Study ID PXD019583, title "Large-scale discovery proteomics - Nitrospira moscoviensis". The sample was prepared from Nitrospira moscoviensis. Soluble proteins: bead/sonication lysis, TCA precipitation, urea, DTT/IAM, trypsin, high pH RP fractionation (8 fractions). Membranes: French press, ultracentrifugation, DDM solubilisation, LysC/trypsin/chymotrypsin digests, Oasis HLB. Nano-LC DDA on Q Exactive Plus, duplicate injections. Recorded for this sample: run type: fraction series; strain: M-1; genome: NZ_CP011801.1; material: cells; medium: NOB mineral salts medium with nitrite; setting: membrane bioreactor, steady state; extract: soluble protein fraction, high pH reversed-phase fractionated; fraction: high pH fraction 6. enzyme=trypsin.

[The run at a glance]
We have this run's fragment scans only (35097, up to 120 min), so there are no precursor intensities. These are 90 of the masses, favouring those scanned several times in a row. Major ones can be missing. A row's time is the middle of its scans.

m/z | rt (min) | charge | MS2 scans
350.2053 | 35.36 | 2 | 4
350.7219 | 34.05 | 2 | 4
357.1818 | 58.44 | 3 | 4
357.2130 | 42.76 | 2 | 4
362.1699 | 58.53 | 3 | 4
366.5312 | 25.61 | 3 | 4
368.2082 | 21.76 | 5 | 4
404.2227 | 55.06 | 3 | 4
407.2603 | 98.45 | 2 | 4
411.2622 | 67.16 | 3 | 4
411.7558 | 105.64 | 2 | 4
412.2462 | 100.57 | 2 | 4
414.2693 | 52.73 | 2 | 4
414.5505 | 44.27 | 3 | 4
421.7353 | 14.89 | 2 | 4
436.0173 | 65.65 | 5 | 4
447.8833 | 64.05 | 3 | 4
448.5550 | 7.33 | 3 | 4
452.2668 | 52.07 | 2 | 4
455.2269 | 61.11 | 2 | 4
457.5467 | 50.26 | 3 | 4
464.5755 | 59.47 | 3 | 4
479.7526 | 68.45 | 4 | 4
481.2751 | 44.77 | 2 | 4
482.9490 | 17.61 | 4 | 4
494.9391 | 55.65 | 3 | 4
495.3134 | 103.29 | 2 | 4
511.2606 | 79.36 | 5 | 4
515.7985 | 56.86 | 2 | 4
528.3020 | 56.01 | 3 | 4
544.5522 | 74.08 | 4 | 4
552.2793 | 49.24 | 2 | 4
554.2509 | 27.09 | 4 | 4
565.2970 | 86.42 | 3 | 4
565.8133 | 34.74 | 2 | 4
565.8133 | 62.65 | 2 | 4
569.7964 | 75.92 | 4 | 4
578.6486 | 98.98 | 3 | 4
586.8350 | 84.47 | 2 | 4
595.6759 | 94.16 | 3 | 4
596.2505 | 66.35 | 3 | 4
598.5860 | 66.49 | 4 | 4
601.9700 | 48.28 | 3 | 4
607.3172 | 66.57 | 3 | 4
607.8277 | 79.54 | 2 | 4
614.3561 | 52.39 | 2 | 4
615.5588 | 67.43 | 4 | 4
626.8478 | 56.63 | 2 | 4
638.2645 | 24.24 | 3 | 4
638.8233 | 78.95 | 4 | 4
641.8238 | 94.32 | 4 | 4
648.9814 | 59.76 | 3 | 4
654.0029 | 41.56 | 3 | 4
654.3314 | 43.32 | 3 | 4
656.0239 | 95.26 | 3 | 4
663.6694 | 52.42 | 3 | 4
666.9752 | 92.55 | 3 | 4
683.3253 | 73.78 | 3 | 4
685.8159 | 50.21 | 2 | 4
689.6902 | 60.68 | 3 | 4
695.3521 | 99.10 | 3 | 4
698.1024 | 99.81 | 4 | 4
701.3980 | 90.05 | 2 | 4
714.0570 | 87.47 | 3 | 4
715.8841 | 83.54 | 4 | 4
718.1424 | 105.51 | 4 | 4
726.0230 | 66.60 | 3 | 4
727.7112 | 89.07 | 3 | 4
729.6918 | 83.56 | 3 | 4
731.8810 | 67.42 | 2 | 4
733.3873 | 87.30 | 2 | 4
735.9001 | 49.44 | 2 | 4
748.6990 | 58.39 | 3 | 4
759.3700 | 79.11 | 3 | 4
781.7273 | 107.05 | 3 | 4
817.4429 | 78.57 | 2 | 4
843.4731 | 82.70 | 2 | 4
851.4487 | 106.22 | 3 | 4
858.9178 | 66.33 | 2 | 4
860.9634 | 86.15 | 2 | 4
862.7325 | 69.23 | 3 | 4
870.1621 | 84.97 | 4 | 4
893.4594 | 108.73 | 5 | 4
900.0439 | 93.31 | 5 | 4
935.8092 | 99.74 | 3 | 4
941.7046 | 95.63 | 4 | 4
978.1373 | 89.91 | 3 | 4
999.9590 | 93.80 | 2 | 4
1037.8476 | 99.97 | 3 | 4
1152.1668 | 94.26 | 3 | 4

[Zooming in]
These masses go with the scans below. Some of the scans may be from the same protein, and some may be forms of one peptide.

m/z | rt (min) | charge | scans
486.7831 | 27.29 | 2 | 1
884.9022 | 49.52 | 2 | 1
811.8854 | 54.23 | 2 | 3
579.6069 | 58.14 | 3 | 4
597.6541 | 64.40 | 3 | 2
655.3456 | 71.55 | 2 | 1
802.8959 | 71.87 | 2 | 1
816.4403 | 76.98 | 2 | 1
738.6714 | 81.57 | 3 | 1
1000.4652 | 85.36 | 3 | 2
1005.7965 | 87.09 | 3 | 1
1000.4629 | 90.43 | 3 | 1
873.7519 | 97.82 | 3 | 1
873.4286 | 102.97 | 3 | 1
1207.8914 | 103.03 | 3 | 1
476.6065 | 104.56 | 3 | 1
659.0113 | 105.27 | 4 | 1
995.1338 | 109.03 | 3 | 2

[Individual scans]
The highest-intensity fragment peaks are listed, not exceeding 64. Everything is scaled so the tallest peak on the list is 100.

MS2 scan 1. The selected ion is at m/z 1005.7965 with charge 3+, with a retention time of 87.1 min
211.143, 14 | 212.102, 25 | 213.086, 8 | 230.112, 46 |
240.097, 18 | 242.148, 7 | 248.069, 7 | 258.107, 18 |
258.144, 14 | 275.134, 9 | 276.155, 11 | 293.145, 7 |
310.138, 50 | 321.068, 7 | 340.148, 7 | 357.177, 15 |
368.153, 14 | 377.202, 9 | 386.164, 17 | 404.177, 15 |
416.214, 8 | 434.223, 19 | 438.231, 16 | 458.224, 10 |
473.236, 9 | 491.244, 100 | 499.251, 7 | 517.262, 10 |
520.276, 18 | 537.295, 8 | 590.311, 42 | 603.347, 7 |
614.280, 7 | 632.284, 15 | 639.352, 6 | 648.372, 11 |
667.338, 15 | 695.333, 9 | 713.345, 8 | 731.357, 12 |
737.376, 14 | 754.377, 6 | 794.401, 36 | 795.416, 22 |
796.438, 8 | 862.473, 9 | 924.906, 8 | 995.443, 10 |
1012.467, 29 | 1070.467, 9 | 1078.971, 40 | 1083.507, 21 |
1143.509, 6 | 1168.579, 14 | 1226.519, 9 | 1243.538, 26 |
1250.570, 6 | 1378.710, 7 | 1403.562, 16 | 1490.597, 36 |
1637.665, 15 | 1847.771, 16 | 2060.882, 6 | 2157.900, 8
Shortlist:
1. SSTQLDVKPPDPLFSC(+57.02)C(+57.02)AW(+31.99)GFVGGTEK [fairly high]
Labelled peaks:
y2 +EK: 276.155
y3 +T: 377.202
y4 +G: 434.223
y5 +G: 491.244
y6 +V: 590.311
y7 +F: 737.376
y8 +G: 794.401
y9 +W(+31.99): 1012.467
y10 +A: 1083.507
y11 +C(+57.02): 1243.538
y12 +C(+57.02): 1403.562
y13 +S: 1490.597
y14 +F: 1637.665
y19(2+): 1078.971
b4: 404.177
b5 +L: 517.262
b6 +D: 632.284
b7 +V: 731.357
b11: 1168.579
b13 +PL: 1378.710
y2-H2O: 258.144
y4-H2O: 416.214
y5-H2O: 473.236
y9-NH3: 995.443
y11-NH3: 1226.519
y19-NH3(2+): 1070.467
b3-H2O: 258.107
b4-H2O: 386.164
b5-H2O: 499.251
b6-H2O: 614.280
b7-H2O: 713.345
internal PL: 211.143
internal TQ-H2O: 212.102
internal PD: 213.086
internal TQ: 230.112
internal QL: 242.148
internal SC(+57.02): 248.069
internal PPD: 310.138
internal C(+57.02)C(+57.02): 321.068
internal QLD: 357.177
internal KPPD: 438.231
internal TQLD: 458.224
internal PPDPL: 520.276
internal PPDPLF: 667.338

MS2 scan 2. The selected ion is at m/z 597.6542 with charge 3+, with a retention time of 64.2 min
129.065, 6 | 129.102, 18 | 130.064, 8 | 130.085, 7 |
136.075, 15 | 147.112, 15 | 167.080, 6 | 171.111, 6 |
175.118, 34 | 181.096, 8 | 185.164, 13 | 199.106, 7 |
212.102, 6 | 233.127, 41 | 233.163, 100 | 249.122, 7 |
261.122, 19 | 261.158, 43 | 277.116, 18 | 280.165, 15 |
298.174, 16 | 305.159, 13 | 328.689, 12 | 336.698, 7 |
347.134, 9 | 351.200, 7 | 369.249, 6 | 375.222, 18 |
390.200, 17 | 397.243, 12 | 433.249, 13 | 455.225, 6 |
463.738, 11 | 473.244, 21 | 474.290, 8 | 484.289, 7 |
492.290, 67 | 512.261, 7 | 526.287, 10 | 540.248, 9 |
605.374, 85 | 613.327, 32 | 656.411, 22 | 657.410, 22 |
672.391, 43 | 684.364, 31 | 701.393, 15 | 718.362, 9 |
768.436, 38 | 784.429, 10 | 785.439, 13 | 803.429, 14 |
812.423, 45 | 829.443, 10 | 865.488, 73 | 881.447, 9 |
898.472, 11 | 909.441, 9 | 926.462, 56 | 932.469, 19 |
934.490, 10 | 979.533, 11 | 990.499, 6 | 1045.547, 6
Shortlist:
1. VIRDEAQNPYIGLFR [high]
Labelled peaks:
y1 +R: 175.118
y4 +GLF: 492.290
y5 +I: 605.374
y6 +Y: 768.436
y7 +P: 865.488
y7(2+): 433.249
y8 +N: 979.533
b4: 484.289
b5 +E: 613.327
b6 +A: 684.364
b7 +Q: 812.423
b8 +N: 926.462
b8(2+): 463.738
b9(2+) +P: 512.261
y2-NH3: 305.159
b8-NH3: 909.441
b8-NH3(2+): 455.225
a2: 185.164
a7: 784.429
a8: 898.472
internal IG: 171.111
internal NP: 212.102
internal PY-CO: 233.127
internal PY: 261.122
imm Y: 136.075
Apparently also in the isolation window: LFEMPTVVEK, 2+, precursor 596.82. Ions: y1 147.112, b2 261.158, y3 375.222, b3 390.200, y4 474.290, y6 672.391, y7 803.429, y8 932.469

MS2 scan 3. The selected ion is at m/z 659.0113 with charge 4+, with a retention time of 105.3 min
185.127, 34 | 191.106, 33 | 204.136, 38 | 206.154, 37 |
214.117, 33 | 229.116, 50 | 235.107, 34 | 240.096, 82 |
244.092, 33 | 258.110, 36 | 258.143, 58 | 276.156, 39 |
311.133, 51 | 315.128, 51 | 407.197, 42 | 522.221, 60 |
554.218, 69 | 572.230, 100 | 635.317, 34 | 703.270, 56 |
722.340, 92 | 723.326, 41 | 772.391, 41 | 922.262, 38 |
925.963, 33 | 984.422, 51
Shortlist: unknown

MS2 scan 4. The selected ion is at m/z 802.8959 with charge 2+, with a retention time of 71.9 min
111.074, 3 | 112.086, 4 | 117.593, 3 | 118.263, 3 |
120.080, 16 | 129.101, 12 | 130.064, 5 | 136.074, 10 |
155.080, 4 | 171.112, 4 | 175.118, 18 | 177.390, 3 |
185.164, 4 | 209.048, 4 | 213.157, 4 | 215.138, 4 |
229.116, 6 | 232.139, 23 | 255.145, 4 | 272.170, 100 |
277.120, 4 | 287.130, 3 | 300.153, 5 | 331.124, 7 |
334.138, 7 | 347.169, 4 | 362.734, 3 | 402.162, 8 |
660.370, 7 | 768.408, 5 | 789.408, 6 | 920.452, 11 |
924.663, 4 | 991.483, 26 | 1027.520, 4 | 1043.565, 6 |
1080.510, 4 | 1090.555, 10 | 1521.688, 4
Shortlist:
1. ASQDLVAMEVTLDGR [high]
Labelled peaks:
y1 +R: 175.118
y2 +G: 232.139
y3 +D: 347.169
y6 +VTL: 660.370
y7 +E: 789.408
y8 +M: 920.452
y9 +A: 991.483
y10 +V: 1090.555
b3 +ASQ: 287.130
b4 +D: 402.162
internal SQD: 331.124
imm R-NH3: 112.086

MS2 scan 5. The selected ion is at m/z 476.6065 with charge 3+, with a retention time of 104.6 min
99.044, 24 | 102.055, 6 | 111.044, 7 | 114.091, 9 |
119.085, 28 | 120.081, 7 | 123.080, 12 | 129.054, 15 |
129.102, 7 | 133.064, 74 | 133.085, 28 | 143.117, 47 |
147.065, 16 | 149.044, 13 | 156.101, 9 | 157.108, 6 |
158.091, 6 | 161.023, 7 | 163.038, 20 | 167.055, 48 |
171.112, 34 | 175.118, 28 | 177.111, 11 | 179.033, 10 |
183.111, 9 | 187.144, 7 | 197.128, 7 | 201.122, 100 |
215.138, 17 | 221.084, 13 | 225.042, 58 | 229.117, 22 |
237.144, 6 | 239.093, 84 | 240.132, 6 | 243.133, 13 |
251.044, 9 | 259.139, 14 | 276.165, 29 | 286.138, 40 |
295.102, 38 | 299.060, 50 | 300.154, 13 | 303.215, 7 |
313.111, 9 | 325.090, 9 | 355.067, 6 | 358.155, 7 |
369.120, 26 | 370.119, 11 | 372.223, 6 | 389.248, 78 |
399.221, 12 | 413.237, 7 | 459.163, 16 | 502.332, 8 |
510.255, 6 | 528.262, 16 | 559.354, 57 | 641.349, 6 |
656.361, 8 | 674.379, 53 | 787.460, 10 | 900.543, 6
Shortlist:
1. DLGIELLDGLLTR [high]
Labelled peaks:
y1 +R: 175.118
y2 +T: 276.165
y3 +L: 389.248
y4 +L: 502.332
y5 +G: 559.354
y6 +D: 674.379
y7 +L: 787.460
y8 +L: 900.543
b2 +DL: 229.117
b3 +G: 286.138
b4 +I: 399.221
b5 +E: 528.262
b6 +L: 641.349
y1-H2O: 157.108
y1-NH3: 158.091
y2-NH3: 259.139
y3-NH3: 372.223
b5-H2O: 510.255
a2: 201.122
internal GIE: 300.154
internal LGIE: 413.237
imm E: 102.055

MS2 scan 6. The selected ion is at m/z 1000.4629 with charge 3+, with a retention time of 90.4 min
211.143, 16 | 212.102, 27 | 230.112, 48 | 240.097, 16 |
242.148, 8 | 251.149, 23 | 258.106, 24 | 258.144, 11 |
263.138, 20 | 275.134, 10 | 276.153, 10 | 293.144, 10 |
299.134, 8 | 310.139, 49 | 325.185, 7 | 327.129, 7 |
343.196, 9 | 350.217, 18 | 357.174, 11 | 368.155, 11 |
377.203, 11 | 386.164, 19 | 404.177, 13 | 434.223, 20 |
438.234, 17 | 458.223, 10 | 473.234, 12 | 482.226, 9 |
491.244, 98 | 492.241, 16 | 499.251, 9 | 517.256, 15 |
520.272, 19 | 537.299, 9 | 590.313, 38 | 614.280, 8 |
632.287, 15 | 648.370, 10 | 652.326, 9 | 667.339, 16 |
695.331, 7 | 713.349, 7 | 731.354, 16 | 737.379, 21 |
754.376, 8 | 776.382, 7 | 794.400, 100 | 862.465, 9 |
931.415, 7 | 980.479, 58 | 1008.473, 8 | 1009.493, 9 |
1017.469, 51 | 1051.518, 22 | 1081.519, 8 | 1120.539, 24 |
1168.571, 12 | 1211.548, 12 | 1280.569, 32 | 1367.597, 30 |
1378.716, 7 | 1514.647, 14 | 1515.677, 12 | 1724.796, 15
Shortlist:
1. SSTQLDVKPPDP(+15.99)LFSC(+57.02)C(+57.02)AWGFVGGTEK [low]
Labelled peaks:
y2 +EK: 276.153
y3 +T: 377.203
y4 +G: 434.223
y5 +G: 491.244
y6 +V: 590.313
y7 +F: 737.379
y8 +G: 794.400
y9 +W: 980.479
y10 +A: 1051.518
y11 +C(+57.02): 1211.548
b4: 404.177
b5 +L: 517.256
b6 +D: 632.287
b7 +V: 731.354
b11: 1168.571
y2-H2O: 258.144
y5-H2O: 473.234
y9-NH3(2+): 482.226
b3-H2O: 258.106
b4-H2O: 386.164
b5-H2O: 499.251
b6-H2O: 614.280
b7-H2O: 713.349
internal TQ-H2O: 212.102
internal TQ: 230.112
internal QL: 242.148
internal PPD: 310.139
internal TQL-H2O: 325.185
internal TQL: 343.196
internal QLD: 357.174
internal KPPD: 438.234
internal TQLD: 458.223

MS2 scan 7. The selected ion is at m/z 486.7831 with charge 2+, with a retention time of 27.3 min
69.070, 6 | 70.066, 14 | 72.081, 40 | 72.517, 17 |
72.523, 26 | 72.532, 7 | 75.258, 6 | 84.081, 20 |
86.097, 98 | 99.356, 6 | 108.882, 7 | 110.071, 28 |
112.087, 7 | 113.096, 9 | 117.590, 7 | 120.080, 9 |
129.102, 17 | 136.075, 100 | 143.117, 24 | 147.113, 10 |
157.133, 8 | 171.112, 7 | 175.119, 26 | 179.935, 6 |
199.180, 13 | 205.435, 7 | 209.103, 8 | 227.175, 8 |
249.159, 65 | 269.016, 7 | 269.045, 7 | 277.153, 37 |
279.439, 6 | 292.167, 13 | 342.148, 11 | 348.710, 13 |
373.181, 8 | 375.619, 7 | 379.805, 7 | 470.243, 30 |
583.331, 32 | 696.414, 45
Shortlist:
1. YLLLAHSR [high]
Labelled peaks:
y1 +R: 175.119
y4 +AHS: 470.243
y5 +L: 583.331
y5(2+): 292.167
y6 +L: 696.414
y6(2+): 348.710
b2 +YL: 277.153
a2: 249.159
internal LL-CO: 199.180
internal AH: 209.103
internal LL: 227.175
imm L/I: 86.097
imm H: 110.071
imm R-NH3: 112.087
imm Y: 136.075

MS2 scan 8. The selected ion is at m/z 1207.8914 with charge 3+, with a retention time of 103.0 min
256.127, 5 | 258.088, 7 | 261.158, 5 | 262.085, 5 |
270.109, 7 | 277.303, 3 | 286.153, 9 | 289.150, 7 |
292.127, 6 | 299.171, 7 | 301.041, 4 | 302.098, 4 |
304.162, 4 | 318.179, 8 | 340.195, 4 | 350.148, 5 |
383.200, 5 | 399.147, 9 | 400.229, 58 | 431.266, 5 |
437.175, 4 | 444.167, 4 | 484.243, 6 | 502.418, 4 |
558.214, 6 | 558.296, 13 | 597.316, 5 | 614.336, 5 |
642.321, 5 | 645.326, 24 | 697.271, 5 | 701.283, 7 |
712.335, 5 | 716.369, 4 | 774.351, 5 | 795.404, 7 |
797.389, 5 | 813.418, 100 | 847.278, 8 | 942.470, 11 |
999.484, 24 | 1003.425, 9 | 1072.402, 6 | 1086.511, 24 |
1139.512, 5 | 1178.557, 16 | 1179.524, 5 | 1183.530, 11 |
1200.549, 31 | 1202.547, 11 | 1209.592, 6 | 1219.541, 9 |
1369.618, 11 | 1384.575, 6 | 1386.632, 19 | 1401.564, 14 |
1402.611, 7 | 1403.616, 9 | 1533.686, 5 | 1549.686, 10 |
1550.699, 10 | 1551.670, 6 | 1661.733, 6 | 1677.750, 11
Shortlist:
1. VWSQW(+15.99)ADNPDGELLFGIQYWNSGEPASGTPAGR [medium]
Labelled peaks:
y4: 400.229
y6 +GT: 558.296
y7 +S: 645.326
y8 +A: 716.369
y9 +P: 813.418
y10 +E: 942.470
y11 +G: 999.484
y12 +S: 1086.511
y13 +N: 1200.549
y14 +W: 1386.632
y15 +Y: 1549.686
y16 +Q: 1677.750
b2 +VW: 286.153
b6: 774.351
b8 +DN: 1003.425
b12: 1401.564
y4-NH3: 383.200
y5-NH3: 484.243
y9-H2O: 795.404
y13-NH3: 1183.530
y14-NH3: 1369.618
internal PAS: 256.127
internal LF: 261.158
internal PDG: 270.109
internal QY: 292.127
internal GIQ: 299.171
internal DGE: 302.098
internal LFG: 318.179
internal YW: 350.148
internal PDGE: 399.147
internal LLFG: 431.266
y15 M+1: 1550.699

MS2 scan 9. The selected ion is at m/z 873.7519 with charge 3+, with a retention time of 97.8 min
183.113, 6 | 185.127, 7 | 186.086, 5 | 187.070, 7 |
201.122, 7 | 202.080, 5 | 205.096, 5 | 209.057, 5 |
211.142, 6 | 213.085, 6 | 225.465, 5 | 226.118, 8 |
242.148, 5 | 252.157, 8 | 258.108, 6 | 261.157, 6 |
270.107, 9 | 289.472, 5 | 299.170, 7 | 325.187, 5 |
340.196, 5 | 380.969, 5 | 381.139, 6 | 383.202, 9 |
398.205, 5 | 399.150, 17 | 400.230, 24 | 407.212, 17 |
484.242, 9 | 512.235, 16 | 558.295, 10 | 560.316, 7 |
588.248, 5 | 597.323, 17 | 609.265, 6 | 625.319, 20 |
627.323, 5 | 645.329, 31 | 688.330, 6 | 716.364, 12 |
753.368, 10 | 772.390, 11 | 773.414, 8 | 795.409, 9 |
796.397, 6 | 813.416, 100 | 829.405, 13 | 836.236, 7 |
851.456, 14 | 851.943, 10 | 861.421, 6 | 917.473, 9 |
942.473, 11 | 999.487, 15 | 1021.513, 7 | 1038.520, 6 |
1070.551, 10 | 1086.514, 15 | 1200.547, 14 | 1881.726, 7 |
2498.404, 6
Shortlist:
1. PDGELLFGIQYWNSGEPASGTPAGR [high]
Labelled peaks:
y4: 400.230
y6 +GT: 558.295
y7 +S: 645.329
y8 +A: 716.364
y9 +P: 813.416
y9(2+): 407.212
y10 +E: 942.473
y11 +G: 999.487
y12 +S: 1086.514
y13 +N: 1200.547
b2 +PD: 213.085
b3 +G: 270.107
b4 +E: 399.150
b5 +L: 512.235
b6 +L: 625.319
b7 +F: 772.390
b8 +G: 829.405
b10 +IQ: 1070.551
y4-NH3: 383.202
y7-H2O: 627.323
y9-H2O: 795.409
y9-NH3: 796.397
y9-H2O(2+): 398.205
b4-H2O: 381.139
a5: 484.242
a6: 597.323
internal GE: 187.070
internal NS: 202.080
internal FG: 205.096
internal PAG: 226.118
internal IQ: 242.148
internal LF: 261.157
internal GIQ: 299.170

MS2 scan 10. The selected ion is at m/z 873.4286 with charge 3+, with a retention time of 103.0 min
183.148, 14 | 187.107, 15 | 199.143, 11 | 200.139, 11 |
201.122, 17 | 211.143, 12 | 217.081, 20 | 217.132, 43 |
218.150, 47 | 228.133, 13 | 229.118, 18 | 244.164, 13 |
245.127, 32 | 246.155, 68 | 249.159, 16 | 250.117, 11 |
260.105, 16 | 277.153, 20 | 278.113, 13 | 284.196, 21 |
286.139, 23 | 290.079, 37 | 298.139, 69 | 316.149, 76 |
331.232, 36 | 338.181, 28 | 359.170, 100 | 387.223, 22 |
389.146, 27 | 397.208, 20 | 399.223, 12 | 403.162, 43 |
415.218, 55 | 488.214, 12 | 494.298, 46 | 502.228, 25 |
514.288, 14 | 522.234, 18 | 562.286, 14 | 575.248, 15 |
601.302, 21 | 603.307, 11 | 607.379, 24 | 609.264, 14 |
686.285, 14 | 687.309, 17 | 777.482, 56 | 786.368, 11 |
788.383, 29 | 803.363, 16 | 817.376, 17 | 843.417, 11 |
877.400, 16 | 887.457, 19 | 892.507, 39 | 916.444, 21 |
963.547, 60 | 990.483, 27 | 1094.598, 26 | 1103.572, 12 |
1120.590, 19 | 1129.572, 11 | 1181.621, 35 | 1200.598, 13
Shortlist:
1. VSEVVC(+57.02)ELPFNYSMADGLLYIAK [high]
Labelled peaks:
y2 +AK: 218.150
y3 +I: 331.232
y4 +Y: 494.298
y5 +L: 607.379
y7 +GL: 777.482
y8 +D: 892.507
y9 +A: 963.547
y10 +M: 1094.598
y11 +S: 1181.621
b2 +VS: 187.107
b3 +E: 316.149
b4 +V: 415.218
b5 +V: 514.288
b7 +C(+57.02)E: 803.363
b8 +L: 916.444
y2-H2O: 200.139
y2-NH3: 201.122
y15-NH3(2+): 843.417
b3-H2O: 298.139
b4-H2O: 397.208
a4: 387.223
internal LP-CO: 183.148
internal VV: 199.143
internal LP: 211.143
internal SE: 217.081
internal PF-CO: 217.132
internal EV: 229.118
internal PF: 245.127
internal LY-CO: 249.159
internal NY-CO: 250.117
internal VC(+57.02): 260.105
internal LY: 277.153
internal NY: 278.113
internal GLL: 284.196
internal DGL: 286.139
internal C(+57.02)E: 290.079
internal PFN: 359.170
internal VC(+57.02)E: 389.146
internal DGLL: 399.223
internal C(+57.02)EL: 403.162
internal EVVC(+57.02): 488.214
internal PFNY: 522.234
internal PFNYS: 609.264

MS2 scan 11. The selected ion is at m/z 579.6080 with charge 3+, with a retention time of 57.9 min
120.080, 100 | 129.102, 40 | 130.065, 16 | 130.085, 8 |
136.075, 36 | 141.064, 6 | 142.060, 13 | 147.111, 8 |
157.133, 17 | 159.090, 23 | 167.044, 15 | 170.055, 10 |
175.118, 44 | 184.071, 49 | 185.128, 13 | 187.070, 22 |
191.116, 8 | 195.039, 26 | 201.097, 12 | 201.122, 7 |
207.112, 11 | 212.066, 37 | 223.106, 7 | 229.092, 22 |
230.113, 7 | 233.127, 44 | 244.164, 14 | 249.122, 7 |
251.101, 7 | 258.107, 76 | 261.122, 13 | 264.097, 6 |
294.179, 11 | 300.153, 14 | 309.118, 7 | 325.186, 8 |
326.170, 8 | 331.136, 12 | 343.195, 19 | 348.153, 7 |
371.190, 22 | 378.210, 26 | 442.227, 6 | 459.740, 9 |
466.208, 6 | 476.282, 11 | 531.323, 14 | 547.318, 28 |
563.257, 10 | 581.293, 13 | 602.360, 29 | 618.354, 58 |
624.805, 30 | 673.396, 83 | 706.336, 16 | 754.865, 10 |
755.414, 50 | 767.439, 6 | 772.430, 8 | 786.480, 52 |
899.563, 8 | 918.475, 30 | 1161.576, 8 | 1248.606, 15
Shortlist:
1. NNPYSGWYHAATTVR [high]
Labelled peaks:
y1 +R: 175.118
y4 +TTV: 476.282
y5 +A: 547.318
y6 +A: 618.354
y7 +H: 755.414
y7(2+): 378.210
y8 +Y: 918.475
y8(2+): 459.740
y10 +GW: 1161.576
y10(2+): 581.293
y11 +S: 1248.606
y11(2+): 624.805
y12(2+) +Y: 706.336
y13(2+) +P: 754.865
b2 +NN: 229.092
b2-NH3: 212.066
b3-NH3: 309.118
a2: 201.097
internal SGW: 331.136
internal PYS: 348.153
imm Y: 136.075
imm W: 159.090

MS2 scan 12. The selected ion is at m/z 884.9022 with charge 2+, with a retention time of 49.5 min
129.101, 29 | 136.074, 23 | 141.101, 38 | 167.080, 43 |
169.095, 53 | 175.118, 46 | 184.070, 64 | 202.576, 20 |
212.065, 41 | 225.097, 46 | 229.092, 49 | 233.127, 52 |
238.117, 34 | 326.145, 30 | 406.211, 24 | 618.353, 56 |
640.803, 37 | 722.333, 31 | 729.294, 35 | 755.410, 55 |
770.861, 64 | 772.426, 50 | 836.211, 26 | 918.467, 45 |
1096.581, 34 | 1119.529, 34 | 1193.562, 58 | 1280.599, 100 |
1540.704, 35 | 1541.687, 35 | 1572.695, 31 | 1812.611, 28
Relative to scan 11, this peptide measures about 31.99 Da heavier. Shared peaks include scan 11's b2, y1, y6, y7 and y8. Shifted by that mass, divided by the ion's charge: that scan's y10 to 1193.562, y11 to 1280.599, y11(2+) to 640.803, y12(2+) to 722.333, y13(2+) to 770.861.
Shortlist:
1. NNPYSGW(+31.99)YHAATTVR [fairly high]
Labelled peaks:
y1 +R: 175.118
y6: 618.353
y7 +H: 755.410
y8 +Y: 918.467
y10 +GW(+31.99): 1193.562
y11 +S: 1280.599
y11(2+): 640.803
y12(2+) +Y: 722.333
y13 +P: 1540.704
y13(2+): 770.861
b2 +NN: 229.092
b3 +P: 326.145
y9-NH3: 1119.529
b2-NH3: 212.065
imm Y: 136.074

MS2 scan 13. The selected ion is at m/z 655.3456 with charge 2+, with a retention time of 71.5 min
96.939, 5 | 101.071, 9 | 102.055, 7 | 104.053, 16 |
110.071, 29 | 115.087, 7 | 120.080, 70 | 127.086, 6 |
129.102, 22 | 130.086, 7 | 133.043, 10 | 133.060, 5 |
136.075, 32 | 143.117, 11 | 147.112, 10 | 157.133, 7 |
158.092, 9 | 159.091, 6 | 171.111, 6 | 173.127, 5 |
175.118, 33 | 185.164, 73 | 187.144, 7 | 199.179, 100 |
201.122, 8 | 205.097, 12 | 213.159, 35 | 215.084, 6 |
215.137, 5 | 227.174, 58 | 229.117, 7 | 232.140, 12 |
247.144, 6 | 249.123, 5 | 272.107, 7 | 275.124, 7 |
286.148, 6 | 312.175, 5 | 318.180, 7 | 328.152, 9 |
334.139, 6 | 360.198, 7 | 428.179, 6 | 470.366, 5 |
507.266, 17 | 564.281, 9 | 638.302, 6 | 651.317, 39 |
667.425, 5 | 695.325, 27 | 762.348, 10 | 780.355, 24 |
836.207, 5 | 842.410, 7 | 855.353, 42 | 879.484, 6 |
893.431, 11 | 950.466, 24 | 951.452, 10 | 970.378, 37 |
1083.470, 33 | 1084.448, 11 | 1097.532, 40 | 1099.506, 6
Shortlist:
1. IVFGLESFNQR [high]
Labelled peaks:
y1 +R: 175.118
y4 +FNQ: 564.281
y5 +S: 651.317
y6 +E: 780.355
y7 +L: 893.431
y8 +G: 950.466
y9 +F: 1097.532
b2 +IV: 213.159
y1-NH3: 158.092
y2-NH3: 286.148
y6-H2O: 762.348
a2: 185.164
internal FGL: 318.180
imm Q: 101.071
imm E: 102.055
imm F: 120.080
Apparently also in the isolation window: LLLDC(+57.02)GMFQGR, 2+, precursor 655.32. Ions: b2 227.174, y2 232.140, y3 360.198, y4 507.266, y5 638.302, y6 695.325, y7 855.353, y8 970.378, y9 1083.470

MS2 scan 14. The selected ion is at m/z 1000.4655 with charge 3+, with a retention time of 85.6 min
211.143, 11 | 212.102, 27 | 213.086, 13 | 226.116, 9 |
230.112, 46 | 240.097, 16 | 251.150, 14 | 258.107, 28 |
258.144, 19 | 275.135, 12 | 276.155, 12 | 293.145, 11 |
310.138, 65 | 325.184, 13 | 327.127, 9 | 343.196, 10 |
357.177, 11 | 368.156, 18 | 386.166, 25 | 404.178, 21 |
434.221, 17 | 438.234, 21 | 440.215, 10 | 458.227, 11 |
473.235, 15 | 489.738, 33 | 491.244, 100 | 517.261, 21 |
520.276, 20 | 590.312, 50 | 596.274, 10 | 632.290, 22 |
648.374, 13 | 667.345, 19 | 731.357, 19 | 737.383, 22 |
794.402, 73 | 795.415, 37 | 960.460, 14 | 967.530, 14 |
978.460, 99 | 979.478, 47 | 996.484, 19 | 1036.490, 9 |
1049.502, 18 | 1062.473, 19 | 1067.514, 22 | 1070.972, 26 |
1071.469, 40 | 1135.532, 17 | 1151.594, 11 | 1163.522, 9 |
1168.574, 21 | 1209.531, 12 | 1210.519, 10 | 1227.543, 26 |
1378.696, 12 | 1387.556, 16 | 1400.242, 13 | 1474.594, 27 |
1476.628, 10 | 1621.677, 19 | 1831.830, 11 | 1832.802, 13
Against scan 1, the neutral mass is about 15.99 Da lighter. Shared peaks include that scan's b11, b13, y2, y4, y5, y6, y7 and y8. Shifted by that mass: that scan's y9 to 996.484, y10 to 1067.514, y11 to 1227.543, y12 to 1387.556, y13 to 1474.594.
Shortlist:
1. SSTQLDVKPPDPLFSC(+57.02)C(+57.02)AW(+15.99)GFVGGTEK [fairly high]
Labelled peaks:
y2 +EK: 276.155
y4 +GT: 434.221
y5 +G: 491.244
y6 +V: 590.312
y7 +F: 737.383
y8 +G: 794.402
y9 +W(+15.99): 996.484
y10 +A: 1067.514
y11 +C(+57.02): 1227.543
y12 +C(+57.02): 1387.556
y13 +S: 1474.594
y14 +F: 1621.677
y16 +PL: 1831.830
y19(2+) +PPD: 1070.972
b4: 404.178
b5 +L: 517.261
b6 +D: 632.290
b7 +V: 731.357
b11: 1168.574
b13 +PL: 1378.696
y2-H2O: 258.144
y5-H2O: 473.235
y9-H2O: 978.460
y9-H2O(2+): 489.738
y10-H2O: 1049.502
y11-H2O: 1209.531
y11-NH3: 1210.519
y19-NH3(2+): 1062.473
b3-H2O: 258.107
b4-H2O: 386.166
internal PL: 211.143
internal TQ-H2O: 212.102
internal PD: 213.086
internal TQ: 230.112
internal PPD: 310.138
internal TQL-H2O: 325.184
internal TQL: 343.196
internal QLD: 357.177
internal KPPD: 438.234
internal TQLD: 458.227
internal PPDPL: 520.276
internal PPDPLF: 667.345
y19(2+) M+1: 1071.469

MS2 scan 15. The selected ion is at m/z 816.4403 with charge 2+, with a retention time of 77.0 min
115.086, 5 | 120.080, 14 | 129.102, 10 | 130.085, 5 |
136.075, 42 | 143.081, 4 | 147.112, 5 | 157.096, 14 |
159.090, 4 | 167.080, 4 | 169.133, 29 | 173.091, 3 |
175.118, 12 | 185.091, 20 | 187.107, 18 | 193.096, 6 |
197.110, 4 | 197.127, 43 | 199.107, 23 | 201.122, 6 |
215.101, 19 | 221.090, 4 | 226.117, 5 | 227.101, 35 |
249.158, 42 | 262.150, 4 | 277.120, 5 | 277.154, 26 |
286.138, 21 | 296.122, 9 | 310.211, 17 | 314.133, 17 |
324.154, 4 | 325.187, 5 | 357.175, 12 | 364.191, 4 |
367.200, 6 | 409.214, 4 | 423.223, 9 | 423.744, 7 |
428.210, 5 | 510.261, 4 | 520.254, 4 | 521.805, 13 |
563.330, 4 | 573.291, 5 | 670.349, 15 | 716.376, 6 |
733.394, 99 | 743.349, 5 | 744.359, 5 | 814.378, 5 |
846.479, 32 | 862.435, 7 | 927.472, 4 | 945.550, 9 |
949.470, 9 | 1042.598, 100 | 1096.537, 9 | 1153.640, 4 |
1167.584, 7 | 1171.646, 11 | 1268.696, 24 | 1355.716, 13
Shortlist:
1. YLSPEPVLPVQFSR [high]
Labelled peaks:
y1 +R: 175.118
y2 +S: 262.150
y3 +F: 409.214
y6 +PVQ: 733.394
y7 +L: 846.479
y7(2+): 423.744
y8 +V: 945.550
y9 +P: 1042.598
y9(2+): 521.805
y10 +E: 1171.646
y11 +P: 1268.696
y12 +S: 1355.716
b2 +YL: 277.154
b3 +S: 364.191
y4-NH3: 520.254
y6-NH3: 716.376
y10-H2O: 1153.640
a2: 249.158
internal SP-CO: 157.096
internal SP-H2O: 167.080
internal PV-CO: 169.133
internal SP: 185.091
internal PV: 197.127
internal PE-CO: 199.107
internal LS: 201.122
internal PE: 227.101
internal SPE-H2O: 296.122
internal PVL: 310.211
internal SPE: 314.133
internal PEP: 324.154
internal PVQ: 325.187
internal PEPV: 423.223
imm F: 120.080
imm Y: 136.075

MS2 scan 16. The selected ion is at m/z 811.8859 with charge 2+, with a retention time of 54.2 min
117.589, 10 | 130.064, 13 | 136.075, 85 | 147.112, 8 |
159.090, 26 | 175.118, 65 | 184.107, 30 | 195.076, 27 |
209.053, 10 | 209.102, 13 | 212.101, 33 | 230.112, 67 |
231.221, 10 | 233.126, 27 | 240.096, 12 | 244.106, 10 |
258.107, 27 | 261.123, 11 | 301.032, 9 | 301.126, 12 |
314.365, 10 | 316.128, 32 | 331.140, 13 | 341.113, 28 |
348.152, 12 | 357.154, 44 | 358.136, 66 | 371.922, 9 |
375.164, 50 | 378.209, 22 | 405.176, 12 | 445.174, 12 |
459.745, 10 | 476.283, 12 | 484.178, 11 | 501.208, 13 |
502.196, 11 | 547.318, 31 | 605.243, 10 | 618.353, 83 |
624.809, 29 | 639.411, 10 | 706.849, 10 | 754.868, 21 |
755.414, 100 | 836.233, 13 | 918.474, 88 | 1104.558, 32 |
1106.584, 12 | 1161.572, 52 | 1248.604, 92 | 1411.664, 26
Relative to scan 11, this peptide measures about 114.04 Da lighter. Recurring here: scan 11's y7, y7(2+), y8, y8(2+), y10, y11, y11(2+) and y13(2+).
Shortlist:
1. NPYSGWYHAATTVR [high]
Labelled peaks:
y1 +R: 175.118
y4 +TTV: 476.283
y5 +A: 547.318
y6 +A: 618.353
y7 +H: 755.414
y7(2+): 378.209
y8 +Y: 918.474
y8(2+): 459.745
y9 +W: 1104.558
y10 +G: 1161.572
y11 +S: 1248.604
y11(2+): 624.809
y12 +Y: 1411.664
y13(2+) +P: 754.868
b2 +NP: 212.101
b3 +Y: 375.164
b2-NH3: 195.076
b3-H2O: 357.154
b3-NH3: 358.136
b4-NH3: 445.174
b5-H2O: 501.208
b5-NH3: 502.196
a2: 184.107
internal HA: 209.102
internal PY-CO: 233.126
internal GW: 244.106
internal PY: 261.123
internal YH: 301.126
internal SGW: 331.140
internal PYS: 348.152
internal PYSG: 405.176
imm Y: 136.075
imm W: 159.090

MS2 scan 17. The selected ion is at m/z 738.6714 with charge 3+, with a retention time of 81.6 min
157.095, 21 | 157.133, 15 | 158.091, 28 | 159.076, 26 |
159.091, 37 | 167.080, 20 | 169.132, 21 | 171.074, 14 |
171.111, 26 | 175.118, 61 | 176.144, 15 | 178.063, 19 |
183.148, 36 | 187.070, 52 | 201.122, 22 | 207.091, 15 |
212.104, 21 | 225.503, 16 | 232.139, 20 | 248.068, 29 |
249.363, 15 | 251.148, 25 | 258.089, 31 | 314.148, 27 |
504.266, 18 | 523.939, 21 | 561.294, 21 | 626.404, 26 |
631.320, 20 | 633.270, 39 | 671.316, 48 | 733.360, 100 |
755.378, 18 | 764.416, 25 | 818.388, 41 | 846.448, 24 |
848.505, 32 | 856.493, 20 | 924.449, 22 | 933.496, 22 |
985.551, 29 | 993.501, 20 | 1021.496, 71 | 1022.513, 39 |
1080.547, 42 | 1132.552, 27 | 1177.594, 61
Shortlist:
1. LHESFGFSC(+57.02)QPC(+57.02)LFDLEK [fairly high]
Labelled peaks:
y4: 504.266
y6 +LF: 764.416
y7 +C(+57.02): 924.449
y8 +P: 1021.496
b2 +LH: 251.148
b6: 671.316
b7 +F: 818.388
y9-NH3: 1132.552

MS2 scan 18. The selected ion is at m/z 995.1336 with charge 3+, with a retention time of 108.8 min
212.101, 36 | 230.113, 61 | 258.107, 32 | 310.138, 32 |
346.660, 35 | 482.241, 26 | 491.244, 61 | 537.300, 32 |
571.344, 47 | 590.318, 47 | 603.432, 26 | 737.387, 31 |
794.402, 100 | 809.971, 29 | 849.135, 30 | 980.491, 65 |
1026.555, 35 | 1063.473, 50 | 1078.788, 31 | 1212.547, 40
Relative to scan 14, the neutral mass is about 16.00 Da lighter. Shared peaks include scan 14's y5, y6, y7 and y8. Shifted by that mass: scan 14's y9 to 980.491.
Shortlist:
1. SSTQLDVKPPDPLFSC(+57.02)C(+57.02)AWGFVGGTEK [low]
Labelled peaks:
y5: 491.244
y6 +V: 590.318
y7 +F: 737.387
y8 +G: 794.402
y9 +W: 980.491
b3-H2O: 258.107
internal TQ: 230.113

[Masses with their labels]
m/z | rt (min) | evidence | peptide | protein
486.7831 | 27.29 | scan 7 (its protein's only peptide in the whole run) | YLLLAHSR | DUF1722 domain-containing protein (A0A0K2G6M9) (rests on one peptide)
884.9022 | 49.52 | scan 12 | NNPYSGW(+31.99)YHAATTVR | Uncharacterized protein (A0A0K2GIT2)
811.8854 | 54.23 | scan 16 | NPYSGWYHAATTVR | Uncharacterized protein (A0A0K2GIT2)
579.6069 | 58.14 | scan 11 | NNPYSGWYHAATTVR | Uncharacterized protein (A0A0K2GIT2)
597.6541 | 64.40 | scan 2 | VIRDEAQNPYIGLFR | Uncharacterized protein (A0A0K2GGQ1)
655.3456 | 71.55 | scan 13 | IVFGLESFNQR | Uncharacterized protein (A0A0K2GGQ1)
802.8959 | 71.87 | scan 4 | ASQDLVAMEVTLDGR | Uncharacterized protein (A0A0K2GIT2)
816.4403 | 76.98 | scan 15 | YLSPEPVLPVQFSR | Uncharacterized protein (A0A0K2GGQ1)
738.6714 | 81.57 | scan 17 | LHESFGFSC(+57.02)QPC(+57.02)LFDLEK | Uncharacterized protein (A0A0K2GGQ1)
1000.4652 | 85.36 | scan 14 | SSTQLDVKPPDPLFSC(+57.02)C(+57.02)AW(+15.99)GFVGGTEK | Uncharacterized protein (A0A0K2GIT2)
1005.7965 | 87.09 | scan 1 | SSTQLDVKPPDPLFSC(+57.02)C(+57.02)AW(+31.99)GFVGGTEK | Uncharacterized protein (A0A0K2GIT2)
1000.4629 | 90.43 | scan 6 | SSTQLDVKPPDP(+15.99)LFSC(+57.02)C(+57.02)AWGFVGGTEK (only a guess) | Uncharacterized protein (A0A0K2GIT2), if the peptide is right
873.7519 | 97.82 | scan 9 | PDGELLFGIQYWNSGEPASGTPAGR | Uncharacterized protein (A0A0K2GIT2)
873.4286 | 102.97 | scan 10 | VSEVVC(+57.02)ELPFNYSMADGLLYIAK | Uncharacterized protein (A0A0K2GGQ1)
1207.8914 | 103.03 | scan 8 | VWSQW(+15.99)ADNPDGELLFGIQYWNSGEPASGTPAGR (uncertain) | Uncharacterized protein (A0A0K2GIT2), if the peptide is right
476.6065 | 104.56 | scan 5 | DLGIELLDGLLTR | Uncharacterized protein (A0A0K2GGQ1)
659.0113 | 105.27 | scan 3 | unassigned | -
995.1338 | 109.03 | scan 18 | SSTQLDVKPPDPLFSC(+57.02)C(+57.02)AWGFVGGTEK (uncertain) | Uncharacterized protein (A0A0K2GIT2), if the peptide is right

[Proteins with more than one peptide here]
- Scans 1, 4, 9, 11, 12, 14 and 16: 5 peptides of Uncharacterized protein (NITMOv2_4476, A0A0K2GIT2). These scans cover residues 65-131 and 146-160 of its 169 residues. Scans 6, 8 and 18 may belong here too.
- Scans 2, 5, 10, 13, 15 and 17: 6 peptides of Uncharacterized protein (NITMOv2_3622, A0A0K2GGQ1). These scans cover residues 39-51, 163-177, 311-324, 421-431, 488-505 and 557-579 of its 593 residues.